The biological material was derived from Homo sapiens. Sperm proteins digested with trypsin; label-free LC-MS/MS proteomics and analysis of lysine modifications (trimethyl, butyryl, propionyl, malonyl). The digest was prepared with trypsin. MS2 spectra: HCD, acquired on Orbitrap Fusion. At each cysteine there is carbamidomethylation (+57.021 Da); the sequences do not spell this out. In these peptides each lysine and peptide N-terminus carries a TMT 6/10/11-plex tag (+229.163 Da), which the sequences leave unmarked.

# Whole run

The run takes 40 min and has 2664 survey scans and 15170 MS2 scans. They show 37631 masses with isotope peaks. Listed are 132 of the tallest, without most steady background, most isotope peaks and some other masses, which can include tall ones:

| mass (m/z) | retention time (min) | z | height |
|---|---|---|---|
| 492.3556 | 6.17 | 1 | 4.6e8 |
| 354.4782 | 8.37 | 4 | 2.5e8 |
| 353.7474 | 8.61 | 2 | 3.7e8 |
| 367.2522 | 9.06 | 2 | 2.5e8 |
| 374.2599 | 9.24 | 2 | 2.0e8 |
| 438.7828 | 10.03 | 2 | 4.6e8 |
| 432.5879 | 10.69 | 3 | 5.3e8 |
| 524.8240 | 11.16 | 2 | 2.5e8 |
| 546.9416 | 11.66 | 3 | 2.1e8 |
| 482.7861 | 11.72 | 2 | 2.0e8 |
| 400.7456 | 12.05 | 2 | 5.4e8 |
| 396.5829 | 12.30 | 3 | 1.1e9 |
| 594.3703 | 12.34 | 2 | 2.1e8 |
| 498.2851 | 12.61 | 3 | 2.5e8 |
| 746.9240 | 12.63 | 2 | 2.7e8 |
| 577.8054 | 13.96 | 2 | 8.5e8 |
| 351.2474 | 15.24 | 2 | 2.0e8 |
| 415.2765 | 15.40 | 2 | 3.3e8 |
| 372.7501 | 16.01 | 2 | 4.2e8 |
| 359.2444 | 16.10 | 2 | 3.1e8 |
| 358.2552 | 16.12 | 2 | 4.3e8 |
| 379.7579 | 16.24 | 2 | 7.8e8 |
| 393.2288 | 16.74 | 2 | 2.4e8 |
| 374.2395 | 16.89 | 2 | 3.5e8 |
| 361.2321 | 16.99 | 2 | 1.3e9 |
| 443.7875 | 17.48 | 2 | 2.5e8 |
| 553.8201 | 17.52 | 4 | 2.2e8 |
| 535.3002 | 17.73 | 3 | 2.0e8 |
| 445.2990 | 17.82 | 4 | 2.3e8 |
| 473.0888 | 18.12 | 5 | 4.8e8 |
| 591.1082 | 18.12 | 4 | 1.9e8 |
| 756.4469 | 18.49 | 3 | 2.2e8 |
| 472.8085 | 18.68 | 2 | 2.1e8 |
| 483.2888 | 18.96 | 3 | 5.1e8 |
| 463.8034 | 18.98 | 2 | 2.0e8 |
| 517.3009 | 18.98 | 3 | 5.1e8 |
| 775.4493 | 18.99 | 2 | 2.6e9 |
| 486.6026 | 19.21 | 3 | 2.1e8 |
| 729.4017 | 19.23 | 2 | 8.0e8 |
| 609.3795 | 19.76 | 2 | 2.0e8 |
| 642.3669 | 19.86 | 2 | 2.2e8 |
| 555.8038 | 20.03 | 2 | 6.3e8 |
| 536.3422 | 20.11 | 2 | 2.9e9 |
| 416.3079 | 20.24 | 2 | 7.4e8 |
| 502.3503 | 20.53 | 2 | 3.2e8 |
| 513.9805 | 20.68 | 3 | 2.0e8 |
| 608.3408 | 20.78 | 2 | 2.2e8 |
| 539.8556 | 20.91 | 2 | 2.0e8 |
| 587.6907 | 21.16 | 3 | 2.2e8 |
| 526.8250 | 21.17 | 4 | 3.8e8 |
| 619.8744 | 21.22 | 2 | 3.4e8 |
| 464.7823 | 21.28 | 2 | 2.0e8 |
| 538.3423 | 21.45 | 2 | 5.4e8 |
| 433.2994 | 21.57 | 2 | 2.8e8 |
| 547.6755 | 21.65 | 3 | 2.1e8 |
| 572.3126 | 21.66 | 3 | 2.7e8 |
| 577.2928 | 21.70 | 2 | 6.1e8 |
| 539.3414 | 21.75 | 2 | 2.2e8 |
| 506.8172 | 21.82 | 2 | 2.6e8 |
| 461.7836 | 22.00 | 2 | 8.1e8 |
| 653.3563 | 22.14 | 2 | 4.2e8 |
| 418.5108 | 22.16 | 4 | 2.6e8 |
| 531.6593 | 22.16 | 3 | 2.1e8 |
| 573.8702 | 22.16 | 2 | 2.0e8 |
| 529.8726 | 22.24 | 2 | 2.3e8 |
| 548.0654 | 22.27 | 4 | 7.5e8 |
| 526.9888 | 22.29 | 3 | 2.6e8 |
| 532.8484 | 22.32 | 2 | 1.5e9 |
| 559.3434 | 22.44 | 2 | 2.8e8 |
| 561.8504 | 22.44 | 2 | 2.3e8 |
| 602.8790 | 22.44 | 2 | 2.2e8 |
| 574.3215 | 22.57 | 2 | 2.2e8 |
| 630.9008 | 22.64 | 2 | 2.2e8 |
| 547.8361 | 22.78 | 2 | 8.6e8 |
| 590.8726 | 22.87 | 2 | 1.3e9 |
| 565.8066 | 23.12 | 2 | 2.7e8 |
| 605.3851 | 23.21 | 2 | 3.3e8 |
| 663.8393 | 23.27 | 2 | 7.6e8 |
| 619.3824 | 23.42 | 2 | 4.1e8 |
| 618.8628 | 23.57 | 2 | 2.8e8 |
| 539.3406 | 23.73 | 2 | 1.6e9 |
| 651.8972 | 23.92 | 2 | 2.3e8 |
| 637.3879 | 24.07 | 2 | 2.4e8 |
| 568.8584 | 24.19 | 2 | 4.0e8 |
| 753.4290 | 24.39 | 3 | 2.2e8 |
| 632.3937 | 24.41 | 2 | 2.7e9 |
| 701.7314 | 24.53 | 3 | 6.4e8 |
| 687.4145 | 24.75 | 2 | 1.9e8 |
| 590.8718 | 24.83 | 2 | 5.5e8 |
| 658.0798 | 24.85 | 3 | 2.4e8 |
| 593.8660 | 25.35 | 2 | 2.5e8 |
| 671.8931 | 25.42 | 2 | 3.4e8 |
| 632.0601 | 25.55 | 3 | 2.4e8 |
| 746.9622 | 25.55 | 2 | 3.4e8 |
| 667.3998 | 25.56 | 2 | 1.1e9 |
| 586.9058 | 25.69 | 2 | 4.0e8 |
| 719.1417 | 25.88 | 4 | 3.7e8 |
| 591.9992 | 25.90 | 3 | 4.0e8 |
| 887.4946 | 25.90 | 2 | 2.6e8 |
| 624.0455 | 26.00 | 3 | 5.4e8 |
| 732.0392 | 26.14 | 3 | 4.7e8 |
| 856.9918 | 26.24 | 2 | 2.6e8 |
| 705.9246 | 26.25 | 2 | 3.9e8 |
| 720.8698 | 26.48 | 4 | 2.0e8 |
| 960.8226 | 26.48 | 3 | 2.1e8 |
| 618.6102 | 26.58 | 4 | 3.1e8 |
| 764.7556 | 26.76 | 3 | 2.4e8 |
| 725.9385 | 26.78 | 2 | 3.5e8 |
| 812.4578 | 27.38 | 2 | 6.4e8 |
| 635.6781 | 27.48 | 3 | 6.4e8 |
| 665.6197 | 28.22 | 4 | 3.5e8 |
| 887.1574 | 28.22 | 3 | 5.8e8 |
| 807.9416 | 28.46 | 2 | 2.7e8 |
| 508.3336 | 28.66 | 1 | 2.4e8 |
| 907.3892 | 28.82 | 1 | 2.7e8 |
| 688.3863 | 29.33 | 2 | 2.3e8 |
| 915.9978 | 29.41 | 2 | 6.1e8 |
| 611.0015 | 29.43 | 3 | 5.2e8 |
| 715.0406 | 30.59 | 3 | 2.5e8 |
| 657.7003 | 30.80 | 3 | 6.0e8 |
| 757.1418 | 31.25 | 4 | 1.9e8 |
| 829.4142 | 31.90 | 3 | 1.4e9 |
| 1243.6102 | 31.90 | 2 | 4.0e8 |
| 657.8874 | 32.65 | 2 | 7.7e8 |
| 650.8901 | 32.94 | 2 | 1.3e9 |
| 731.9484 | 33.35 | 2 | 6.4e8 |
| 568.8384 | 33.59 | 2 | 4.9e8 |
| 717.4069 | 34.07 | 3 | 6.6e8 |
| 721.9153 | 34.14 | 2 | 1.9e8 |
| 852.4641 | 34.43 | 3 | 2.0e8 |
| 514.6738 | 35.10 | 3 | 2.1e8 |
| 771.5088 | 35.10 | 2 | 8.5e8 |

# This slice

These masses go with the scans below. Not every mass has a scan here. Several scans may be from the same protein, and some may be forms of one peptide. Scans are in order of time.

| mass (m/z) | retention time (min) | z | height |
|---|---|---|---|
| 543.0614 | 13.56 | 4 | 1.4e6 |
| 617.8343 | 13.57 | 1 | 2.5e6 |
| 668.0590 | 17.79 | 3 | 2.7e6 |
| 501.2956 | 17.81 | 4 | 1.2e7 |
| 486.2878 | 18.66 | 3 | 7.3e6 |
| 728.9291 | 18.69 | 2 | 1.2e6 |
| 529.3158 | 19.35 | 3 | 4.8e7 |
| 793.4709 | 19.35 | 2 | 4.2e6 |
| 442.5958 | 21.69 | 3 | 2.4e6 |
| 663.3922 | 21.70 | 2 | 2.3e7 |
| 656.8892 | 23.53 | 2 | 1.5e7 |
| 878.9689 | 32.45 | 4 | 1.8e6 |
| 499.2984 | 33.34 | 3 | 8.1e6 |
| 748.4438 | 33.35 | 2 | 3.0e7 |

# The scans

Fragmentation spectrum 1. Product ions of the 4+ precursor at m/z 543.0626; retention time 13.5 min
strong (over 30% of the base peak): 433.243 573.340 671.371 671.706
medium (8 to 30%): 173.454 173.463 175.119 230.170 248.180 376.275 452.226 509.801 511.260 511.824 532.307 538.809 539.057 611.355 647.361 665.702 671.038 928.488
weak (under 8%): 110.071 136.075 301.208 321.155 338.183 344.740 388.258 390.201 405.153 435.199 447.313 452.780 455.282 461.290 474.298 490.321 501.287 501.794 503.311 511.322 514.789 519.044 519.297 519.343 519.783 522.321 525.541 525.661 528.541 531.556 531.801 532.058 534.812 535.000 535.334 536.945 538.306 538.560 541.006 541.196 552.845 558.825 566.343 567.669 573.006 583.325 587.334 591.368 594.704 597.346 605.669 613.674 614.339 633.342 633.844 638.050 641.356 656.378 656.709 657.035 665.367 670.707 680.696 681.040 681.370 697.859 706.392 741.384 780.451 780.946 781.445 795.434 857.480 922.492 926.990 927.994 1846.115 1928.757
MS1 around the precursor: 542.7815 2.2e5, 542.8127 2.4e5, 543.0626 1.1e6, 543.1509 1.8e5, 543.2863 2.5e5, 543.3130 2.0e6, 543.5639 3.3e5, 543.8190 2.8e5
Peptide candidates:
1. TKSENINKDNYR (confidence 99%)
Annotated peaks: Y immonium at 136.075, y1 at 175.119, cleaved tag at 230.170, y2-NH3 at 321.155, y2 at 338.183, b2++ at 344.740, b3++ at 388.258, y3-NH3 at 435.199, y3 at 452.226, b4++ at 452.780, b5-NH3++ at 501.287, b5++ at 509.801, y6++ at 519.783, b8+++ at 535.000, b8+++ isotope at 535.334, precursor-H2O++++ at 538.560, precursor-NH3++++ at 538.809, precursor-NH3++++ isotope at 539.057, b6++ at 566.343, b9+++ at 573.340, internal NKD at 587.334, b10+++ at 611.355, y11+++ at 613.674, y8++ at 633.342, b11+++ at 665.702, y9++ at 697.859, y10++ at 741.384

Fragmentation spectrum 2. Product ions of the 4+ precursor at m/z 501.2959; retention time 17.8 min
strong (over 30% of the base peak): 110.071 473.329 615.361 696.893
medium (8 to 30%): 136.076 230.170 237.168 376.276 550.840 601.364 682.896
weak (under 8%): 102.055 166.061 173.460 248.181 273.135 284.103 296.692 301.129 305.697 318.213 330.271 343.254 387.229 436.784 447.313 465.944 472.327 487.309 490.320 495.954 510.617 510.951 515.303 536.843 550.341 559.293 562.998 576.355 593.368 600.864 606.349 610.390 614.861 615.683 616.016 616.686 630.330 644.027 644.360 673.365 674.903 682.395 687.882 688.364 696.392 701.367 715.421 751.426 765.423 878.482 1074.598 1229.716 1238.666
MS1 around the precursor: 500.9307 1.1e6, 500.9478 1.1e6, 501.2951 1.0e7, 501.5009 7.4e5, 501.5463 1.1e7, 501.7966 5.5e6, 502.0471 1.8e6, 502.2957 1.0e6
Peptide candidates:
1. IGDKEVEYHPK (confidence 99%)
Annotated peaks: E immonium at 102.055, H immonium at 110.071, Y immonium at 136.076, cleaved tag at 230.170, y2++ at 237.168, internal YH-CO at 273.135, internal YH at 301.129, y3++ at 305.697, b1 at 343.254, y1 at 376.276, y4++ at 387.229, b4++ at 436.784, y2 at 473.329, a3 at 487.309, b9+++ at 510.617, b9+++ isotope at 510.951, b3 at 515.303, b6++ at 550.840, y3 at 610.390, b7++ at 615.361, b8-H2O++ at 687.882, b8++ at 696.893, internal KEVE at 715.421, b9++ at 765.423, b7 at 1229.716

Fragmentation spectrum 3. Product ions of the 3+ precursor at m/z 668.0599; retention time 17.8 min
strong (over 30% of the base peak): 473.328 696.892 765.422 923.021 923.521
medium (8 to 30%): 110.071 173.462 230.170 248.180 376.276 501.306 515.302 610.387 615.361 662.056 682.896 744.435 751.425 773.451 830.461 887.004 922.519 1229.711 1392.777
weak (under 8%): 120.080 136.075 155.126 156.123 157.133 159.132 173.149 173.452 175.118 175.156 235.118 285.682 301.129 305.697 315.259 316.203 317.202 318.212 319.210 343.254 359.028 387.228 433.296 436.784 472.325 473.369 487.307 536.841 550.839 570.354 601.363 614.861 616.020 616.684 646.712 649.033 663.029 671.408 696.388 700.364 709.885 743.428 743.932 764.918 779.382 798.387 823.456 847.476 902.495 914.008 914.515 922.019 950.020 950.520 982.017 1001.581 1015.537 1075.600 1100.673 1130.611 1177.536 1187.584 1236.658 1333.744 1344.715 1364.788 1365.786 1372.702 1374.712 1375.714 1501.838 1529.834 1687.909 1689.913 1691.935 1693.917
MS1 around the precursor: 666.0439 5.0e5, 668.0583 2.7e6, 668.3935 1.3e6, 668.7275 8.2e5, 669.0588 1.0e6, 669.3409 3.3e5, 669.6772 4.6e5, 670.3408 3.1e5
Same neutral mass as scan 2, in a different charge state and at about the same time. Shared peaks include that scan's b7++, b8++, b9++, y1, y2, y3, y3++ and y4++.
Peptide candidates:
1. IGDKEVEYHPK (confidence 99%)
Annotated peaks: H immonium at 110.071, Y immonium at 136.075, cleaved tag at 230.170, internal HP at 235.118, internal YH at 301.129, y3++ at 305.697, a1 at 315.259, b1 at 343.254, y1 at 376.276, y4++ at 387.228, b4++ at 436.784, y2 at 473.328, a3 at 487.307, b5++ at 501.306, b3 at 515.302, b6++ at 550.839, y3 at 610.387, b7++ at 615.361, precursor-H2O+++ at 662.056, b8++ at 696.892, y8++ at 744.435, b9++ at 765.422, y4 at 773.451, y10++ at 830.461, y5 at 902.495, precursor++ at 1001.581, b6 at 1100.673, y7 at 1130.611, b7 at 1229.711, a8 at 1364.788, a8 isotope at 1365.786, b8 at 1392.777, a9 at 1501.838, b9 at 1529.834

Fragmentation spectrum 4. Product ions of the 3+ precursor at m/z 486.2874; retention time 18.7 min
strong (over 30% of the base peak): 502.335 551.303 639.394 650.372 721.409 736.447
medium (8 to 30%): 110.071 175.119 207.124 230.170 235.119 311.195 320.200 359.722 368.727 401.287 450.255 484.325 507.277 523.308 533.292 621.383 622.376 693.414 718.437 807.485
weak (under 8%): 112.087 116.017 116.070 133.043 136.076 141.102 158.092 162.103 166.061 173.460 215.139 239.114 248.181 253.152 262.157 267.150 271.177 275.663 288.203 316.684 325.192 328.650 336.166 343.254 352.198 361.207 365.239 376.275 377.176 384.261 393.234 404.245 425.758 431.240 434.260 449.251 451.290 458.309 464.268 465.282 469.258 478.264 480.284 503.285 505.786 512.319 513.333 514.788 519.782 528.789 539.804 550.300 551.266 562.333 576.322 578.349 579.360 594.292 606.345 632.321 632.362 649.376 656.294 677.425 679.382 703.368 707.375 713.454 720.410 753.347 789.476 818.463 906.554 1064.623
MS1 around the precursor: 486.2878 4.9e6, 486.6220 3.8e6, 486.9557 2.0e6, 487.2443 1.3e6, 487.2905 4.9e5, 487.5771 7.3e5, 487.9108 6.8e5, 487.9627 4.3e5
Peptide candidates:
1. YGTVAPHTLIR (confidence 99%)
Annotated peaks: H immonium at 110.071, R-NH3 immonium at 112.087, Y immonium at 136.076, y1-NH3 at 158.092, y1 at 175.119, internal PH-CO at 207.124, internal TL at 215.139, cleaved tag at 230.170, internal PH at 235.119, internal HT at 239.114, y2-NH3 at 271.177, y2 at 288.203, y5-H2O++ at 311.195, y5++ at 320.200, internal PHT at 336.166, internal HTL at 352.198, y6-H2O++ at 359.722, a1 at 365.239, y6++ at 368.727, y3-NH3 at 384.261, b1 at 393.234, y3 at 401.287, y7++ at 404.245, internal PHTL at 449.251, b2 at 450.255, internal HTLI at 465.282, b7-H2O++ at 469.258, b7++ at 478.264, precursor-H2O+++ at 480.284, y4-H2O at 484.325, y4 at 502.335, b8-H2O++ at 519.782, a3 at 523.308, b8++ at 528.789, b3-H2O at 533.292, b3 at 551.303, internal PHTLI at 562.333, b9-H2O++ at 576.322, y5-H2O at 621.383, a4 at 622.376, b4-H2O at 632.362, y5 at 639.394, b4 at 650.372, a5 at 693.414, y6-H2O at 718.437, b5 at 721.409, y6 at 736.447, y7-H2O at 789.476, y7 at 807.485, b6 at 818.463, y8 at 906.554, y10 at 1064.623
Probable co-eluting peptide: GFCLPPHCSR, 3+, precursor 487.24. Ions: b2 at 434.260, b3 at 594.292, y5 at 656.294, b4 at 707.375, y6 at 753.347

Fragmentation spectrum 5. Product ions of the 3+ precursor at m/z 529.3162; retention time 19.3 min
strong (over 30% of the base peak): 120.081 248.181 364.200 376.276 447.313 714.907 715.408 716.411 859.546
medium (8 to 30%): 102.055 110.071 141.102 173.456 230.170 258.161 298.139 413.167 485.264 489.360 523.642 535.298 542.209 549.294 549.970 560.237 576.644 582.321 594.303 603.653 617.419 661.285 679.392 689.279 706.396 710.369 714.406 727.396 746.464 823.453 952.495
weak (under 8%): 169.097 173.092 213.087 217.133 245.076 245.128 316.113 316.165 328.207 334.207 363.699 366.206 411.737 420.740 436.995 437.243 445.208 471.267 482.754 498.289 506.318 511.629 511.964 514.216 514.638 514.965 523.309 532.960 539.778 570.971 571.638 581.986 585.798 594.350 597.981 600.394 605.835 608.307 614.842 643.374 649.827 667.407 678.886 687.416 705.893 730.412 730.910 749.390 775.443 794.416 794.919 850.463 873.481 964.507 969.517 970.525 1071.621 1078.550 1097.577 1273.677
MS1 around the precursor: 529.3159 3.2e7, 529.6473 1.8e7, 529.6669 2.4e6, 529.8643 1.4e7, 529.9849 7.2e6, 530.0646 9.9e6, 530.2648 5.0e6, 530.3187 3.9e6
Peptide candidates:
1. ERPDLEQLK (confidence 95%)
Annotated peaks: E immonium at 102.055, cleaved tag at 230.170, b2++ at 258.161, b4++ at 364.200, y1 at 376.276, b5-H2O++ at 411.737, b5++ at 420.740, b6++ at 485.264, y2 at 489.360, b2-NH3 at 498.289, precursor-H2O+++ at 523.309, precursor-NH3+++ at 523.642, b7++ at 549.294, b3-H2O at 594.350, y3-NH3 at 600.394, b8++ at 605.835, y3 at 617.419, b4-NH3 at 710.369, b4 at 727.396, y4 at 746.464, b5-NH3 at 823.453, y5 at 859.546, b6-NH3 at 952.495, b6 at 969.517, b6 isotope at 970.525, y7 at 1071.621, b7 at 1097.577

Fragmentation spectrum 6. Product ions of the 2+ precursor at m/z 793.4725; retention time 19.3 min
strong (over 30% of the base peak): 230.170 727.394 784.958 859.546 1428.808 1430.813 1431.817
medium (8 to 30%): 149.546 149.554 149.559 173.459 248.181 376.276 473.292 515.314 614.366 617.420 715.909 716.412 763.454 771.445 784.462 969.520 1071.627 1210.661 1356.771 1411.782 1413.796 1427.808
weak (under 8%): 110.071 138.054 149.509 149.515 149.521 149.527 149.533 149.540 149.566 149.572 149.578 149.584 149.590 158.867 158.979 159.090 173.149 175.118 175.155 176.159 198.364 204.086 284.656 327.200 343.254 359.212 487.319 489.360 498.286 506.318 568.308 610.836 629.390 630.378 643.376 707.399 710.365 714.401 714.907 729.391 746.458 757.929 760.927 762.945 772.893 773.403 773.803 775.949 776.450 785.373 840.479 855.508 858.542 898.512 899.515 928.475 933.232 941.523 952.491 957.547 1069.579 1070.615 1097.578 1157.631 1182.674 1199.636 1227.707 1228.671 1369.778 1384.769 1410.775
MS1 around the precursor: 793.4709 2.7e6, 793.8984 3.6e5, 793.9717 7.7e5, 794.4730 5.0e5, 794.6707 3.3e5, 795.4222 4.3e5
The same neutral mass as scan 5, in a different charge state and at about the same time. The peaks in common include that scan's b6, b7, y1, y2, y3, y4, y5 and y7.
Peptide candidates:
1. ERPDLEQLK (confidence 99%)
Annotated peaks: cleaved tag at 230.170, b1 at 359.212, y1 at 376.276, a2 at 487.319, y2 at 489.360, b2-NH3 at 498.286, b2 at 515.314, y8++ at 614.366, y3 at 617.420, b4-NH3 at 710.365, b4 at 727.394, y4 at 746.458, precursor-H2O++ at 784.462, precursor-NH3++ at 784.958, b5 at 840.479, y5 at 859.546, a6 at 941.523, b6-NH3 at 952.491, y6-NH3 at 957.547, b6 at 969.520, a7 at 1069.579, y7 at 1071.627, b7 at 1097.578, a8 at 1182.674, b8 at 1210.661

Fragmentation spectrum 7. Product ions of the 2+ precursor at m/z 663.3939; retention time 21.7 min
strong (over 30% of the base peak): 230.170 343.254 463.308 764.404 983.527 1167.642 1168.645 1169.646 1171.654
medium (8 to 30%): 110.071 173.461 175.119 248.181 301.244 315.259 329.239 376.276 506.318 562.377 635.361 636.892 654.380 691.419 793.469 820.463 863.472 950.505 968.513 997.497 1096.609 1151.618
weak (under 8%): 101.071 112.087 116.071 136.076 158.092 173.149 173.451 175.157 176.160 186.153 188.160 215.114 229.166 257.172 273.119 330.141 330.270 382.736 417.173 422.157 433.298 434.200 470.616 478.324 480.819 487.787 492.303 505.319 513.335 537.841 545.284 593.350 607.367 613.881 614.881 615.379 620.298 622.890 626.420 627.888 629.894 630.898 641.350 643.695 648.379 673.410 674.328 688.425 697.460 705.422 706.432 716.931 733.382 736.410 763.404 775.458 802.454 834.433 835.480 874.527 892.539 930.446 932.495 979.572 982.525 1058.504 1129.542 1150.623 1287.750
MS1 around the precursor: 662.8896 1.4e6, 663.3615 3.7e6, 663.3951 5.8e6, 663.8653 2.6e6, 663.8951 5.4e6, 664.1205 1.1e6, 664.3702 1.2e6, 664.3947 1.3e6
Peptide candidates:
1. LYEEVSK (confidence 90%)
Annotated peaks: Y immonium at 136.076, cleaved tag at 230.170, a1 at 315.259, b1 at 343.254, y1 at 376.276, internal YEE at 422.157, y2 at 463.308, a2 at 478.324, b2 at 506.318, y3 at 562.377, a3 at 607.367, b3 at 635.361, precursor-H2O++ at 654.380, y4-H2O at 673.410, y4 at 691.419, a4 at 736.410, b4 at 764.404, y5-H2O at 802.454, y5 at 820.463, a5 at 835.480, b5 at 863.472, b6-H2O at 932.495, b6 at 950.505, y6 at 983.527
Probable co-eluting peptide: VYTLSVSGDR, 2+, precursor 663.36. Ions: y1 at 175.119, y4 at 434.200, b2 at 492.303, b3 at 593.350, y6 at 620.298, b4 at 706.432, y7 at 733.382, b5 at 793.469, y8 at 834.433, b6 at 892.539, b7 at 979.572, y9 at 997.497, b9 at 1151.618

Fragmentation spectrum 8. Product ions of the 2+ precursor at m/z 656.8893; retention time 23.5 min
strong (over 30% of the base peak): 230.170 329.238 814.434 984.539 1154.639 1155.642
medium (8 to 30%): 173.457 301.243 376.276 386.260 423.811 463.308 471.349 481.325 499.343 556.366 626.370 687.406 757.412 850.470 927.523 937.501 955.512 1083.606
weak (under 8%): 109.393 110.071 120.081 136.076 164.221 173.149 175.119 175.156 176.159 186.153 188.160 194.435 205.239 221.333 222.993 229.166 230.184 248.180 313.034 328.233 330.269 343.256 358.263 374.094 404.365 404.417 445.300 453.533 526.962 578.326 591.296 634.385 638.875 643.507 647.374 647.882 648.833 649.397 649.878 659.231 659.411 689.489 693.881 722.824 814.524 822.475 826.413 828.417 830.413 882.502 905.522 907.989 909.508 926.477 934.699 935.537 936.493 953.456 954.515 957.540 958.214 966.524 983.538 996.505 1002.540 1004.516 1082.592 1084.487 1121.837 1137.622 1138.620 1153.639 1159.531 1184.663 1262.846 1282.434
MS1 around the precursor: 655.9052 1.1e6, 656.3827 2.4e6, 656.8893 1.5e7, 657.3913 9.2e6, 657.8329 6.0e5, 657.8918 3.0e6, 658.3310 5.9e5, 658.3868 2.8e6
Peptide candidates:
1. VGLGMYSK (confidence 99%)
Annotated peaks: Y immonium at 136.076, cleaved tag at 230.170, a1 at 301.243, b1 at 329.238, a2 at 358.263, y1 at 376.276, b2 at 386.260, y2-H2O at 445.300, y2 at 463.308, a3 at 471.349, b3 at 499.343, b4 at 556.366, y3 at 626.370, precursor-H2O++ at 647.882, a5 at 659.411, b5 at 687.406, y4 at 757.412, y5 at 814.434, a6 at 822.475, b6 at 850.470, y6-H2O at 909.508, y6 at 927.523, b7 at 937.501, y7-H2O at 966.524, y7 at 984.539

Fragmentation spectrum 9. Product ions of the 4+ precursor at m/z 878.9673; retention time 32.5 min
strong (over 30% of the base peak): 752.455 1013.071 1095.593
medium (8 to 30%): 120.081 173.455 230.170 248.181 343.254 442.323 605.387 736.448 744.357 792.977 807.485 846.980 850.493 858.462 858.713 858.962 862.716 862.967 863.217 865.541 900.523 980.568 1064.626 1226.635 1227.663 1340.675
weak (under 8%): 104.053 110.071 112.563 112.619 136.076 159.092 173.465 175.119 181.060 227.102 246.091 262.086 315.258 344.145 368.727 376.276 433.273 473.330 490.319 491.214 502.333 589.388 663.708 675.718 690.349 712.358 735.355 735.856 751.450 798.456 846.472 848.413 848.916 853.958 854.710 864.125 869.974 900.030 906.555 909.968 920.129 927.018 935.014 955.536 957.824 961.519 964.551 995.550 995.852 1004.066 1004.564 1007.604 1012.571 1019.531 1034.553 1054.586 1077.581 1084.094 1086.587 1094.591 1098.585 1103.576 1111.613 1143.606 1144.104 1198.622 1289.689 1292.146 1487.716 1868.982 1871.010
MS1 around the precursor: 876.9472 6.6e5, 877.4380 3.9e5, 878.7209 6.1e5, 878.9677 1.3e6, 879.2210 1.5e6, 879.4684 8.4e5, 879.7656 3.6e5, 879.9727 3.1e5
Peptide candidates:
1. LVYFIDDMNM[+15.9949]PEVDKYGTVAPHTLIR as its M+1 isotope (confidence 99%)
Annotated peaks: M immonium at 104.053, H immonium at 110.071, F immonium at 120.081, Y immonium at 136.076, y1 at 175.119, internal PE at 227.102, cleaved tag at 230.170, internal MN at 246.091, internal NM[+15.9949] at 262.086, a1 at 315.258, b1 at 343.254, internal IDD at 344.145, y6++ at 368.727, b2 at 442.323, internal FIDD at 491.214, y4 at 502.333, b3 at 605.387, y16+++ at 675.718, y6 at 736.448, b4 at 752.455, y12++ at 792.977, internal PEVDK at 798.456, y7 at 807.485, y13++ at 850.493, precursor-CH4SO++++ at 862.716, precursor-CH4SO++++ isotope at 862.967, precursor-CH4SO++++ 2nd isotope at 863.217, b5 at 865.541, y14++ at 900.030, y8 at 906.555, y15-H2O++ at 955.536, internal PEVDKY at 961.519, y15++ at 964.551, b6 at 980.568, y16-H2O++ at 1004.066, y16-NH3++ at 1004.564, y9 at 1007.604, y16++ at 1013.071, y17-CH4SO++ at 1054.586, y10 at 1064.626, b7-H2O at 1077.581, y17++ at 1086.587, b7 at 1095.593, y18-CH4SO++ at 1111.613, y18++ at 1143.606, y18++ isotope at 1144.104, b8 at 1226.635, b9 at 1340.675, b10 at 1487.716

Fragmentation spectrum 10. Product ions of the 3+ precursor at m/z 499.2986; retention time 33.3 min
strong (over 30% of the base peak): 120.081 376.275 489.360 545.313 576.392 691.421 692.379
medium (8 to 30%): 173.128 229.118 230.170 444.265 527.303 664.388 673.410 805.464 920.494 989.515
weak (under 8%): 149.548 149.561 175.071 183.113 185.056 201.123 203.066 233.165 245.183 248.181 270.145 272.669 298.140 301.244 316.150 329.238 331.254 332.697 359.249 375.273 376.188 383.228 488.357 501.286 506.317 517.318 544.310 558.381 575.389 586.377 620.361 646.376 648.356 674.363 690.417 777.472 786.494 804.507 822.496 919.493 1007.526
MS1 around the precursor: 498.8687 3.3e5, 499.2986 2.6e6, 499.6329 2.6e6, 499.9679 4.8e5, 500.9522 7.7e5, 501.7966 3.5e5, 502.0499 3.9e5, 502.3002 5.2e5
Peptide candidates:
1. VDTFLDSLK (confidence 99%)
Annotated peaks: F immonium at 120.081, internal SL-CO at 173.128, internal DS-CO at 175.071, internal SL-H2O at 183.113, internal DS-H2O at 185.056, internal SL at 201.123, internal DS at 203.066, internal LD at 229.118, cleaved tag at 230.170, y2++ at 245.183, internal LDS-H2O at 298.140, a1 at 301.244, internal LDS at 316.150, b1 at 329.238, y1-NH3 at 359.249, internal FLD at 376.188, y1 at 376.275, b2 at 444.265, y2 at 489.360, a3 at 517.318, b3-H2O at 527.303, b3 at 545.313, y3-H2O at 558.381, y3 at 576.392, a4 at 664.388, y4-H2O at 673.410, y4 at 691.421, b4 at 692.379, a5 at 777.472, y5-H2O at 786.494, y5 at 804.507, b5 at 805.464, b6 at 920.494, b7-H2O at 989.515, b7 at 1007.526

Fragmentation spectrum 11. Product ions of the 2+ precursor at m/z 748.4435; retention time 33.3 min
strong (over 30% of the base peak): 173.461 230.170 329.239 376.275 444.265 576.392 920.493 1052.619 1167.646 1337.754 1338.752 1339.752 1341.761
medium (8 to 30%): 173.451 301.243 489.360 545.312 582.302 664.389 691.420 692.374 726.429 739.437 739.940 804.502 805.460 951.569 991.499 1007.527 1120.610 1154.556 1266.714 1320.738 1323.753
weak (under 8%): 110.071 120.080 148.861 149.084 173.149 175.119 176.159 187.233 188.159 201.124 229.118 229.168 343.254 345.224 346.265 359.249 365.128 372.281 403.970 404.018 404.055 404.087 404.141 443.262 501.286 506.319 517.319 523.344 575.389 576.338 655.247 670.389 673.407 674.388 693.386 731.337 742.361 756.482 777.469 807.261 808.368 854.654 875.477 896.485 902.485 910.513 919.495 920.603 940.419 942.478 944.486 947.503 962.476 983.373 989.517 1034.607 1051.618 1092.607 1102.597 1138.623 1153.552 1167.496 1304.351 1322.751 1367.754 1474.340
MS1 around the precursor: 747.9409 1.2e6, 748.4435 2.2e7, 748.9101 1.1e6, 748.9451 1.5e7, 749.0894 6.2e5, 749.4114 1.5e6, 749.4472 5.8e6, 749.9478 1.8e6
Same neutral mass as scan 10, in a different charge state and at about the same time. The peaks in common include that scan's b5, b6, b7, y1, y2, y3, y4 and y5.
Peptide candidates:
1. VDTFLDSLK (confidence 99%)
Annotated peaks: F immonium at 120.080, internal SL at 201.124, internal LD at 229.118, cleaved tag at 230.170, a1 at 301.243, b1 at 329.239, y1-NH3 at 359.249, y1 at 376.275, b2 at 444.265, y2 at 489.360, a3 at 517.319, b3 at 545.312, y3 at 576.392, y4-H2O at 673.407, y4-NH3 at 674.388, y4 at 691.420, precursor-H2O++ at 739.437, precursor-H2O++ isotope at 739.940, a5 at 777.469, y5 at 804.502, b5 at 805.460, b6-H2O at 902.485, b6 at 920.493, y6 at 951.569, b7-H2O at 989.517, b7 at 1007.527, y7-H2O at 1034.607, y7 at 1052.619, a8 at 1092.607, b8-H2O at 1102.597, b8 at 1120.610, y8 at 1167.646

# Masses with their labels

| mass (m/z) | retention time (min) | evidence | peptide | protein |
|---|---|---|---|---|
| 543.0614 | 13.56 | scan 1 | TKSENINKDNYR | DNAH17 |
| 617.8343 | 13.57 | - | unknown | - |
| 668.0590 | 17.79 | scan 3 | IGDKEVEYHPK | DNAH17 |
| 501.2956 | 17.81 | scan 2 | IGDKEVEYHPK | DNAH17 |
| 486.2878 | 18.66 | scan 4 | YGTVAPHTLIR | DNAH17 |
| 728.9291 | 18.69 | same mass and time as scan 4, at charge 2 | YGTVAPHTLIR | DNAH17 |
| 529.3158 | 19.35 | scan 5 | ERPDLEQLK | DNAH17 (or a close relative) |
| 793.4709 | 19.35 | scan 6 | ERPDLEQLK | DNAH17 (or a close relative) |
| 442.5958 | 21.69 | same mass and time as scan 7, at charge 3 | LYEEVSK | DNAH17 |
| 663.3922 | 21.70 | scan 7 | LYEEVSK | DNAH17 |
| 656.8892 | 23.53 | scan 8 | VGLGMYSK | DNAH17 |
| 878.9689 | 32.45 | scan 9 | LVYFIDDMNM[+15.9949]PEVDKYGTVAPHTLIR as its M+1 isotope | DNAH17 |
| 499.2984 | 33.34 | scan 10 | VDTFLDSLK | DNAH17 |
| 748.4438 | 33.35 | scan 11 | VDTFLDSLK | DNAH17 |

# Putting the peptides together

- Scans 1, 2, 3, 4, 5, 6, 7, 8, 9, 10 and 11: 8 peptides of Dynein axonemal heavy chain 17 (DNAH17, Q9UFH2). These scans cover residues 82-93, 1045-1051, 1629-1636, 2517-2542, 3194-3202, 3514-3524 and 3570-3578 of its 4462 residues. 1 of the peptides could also come from a close relative.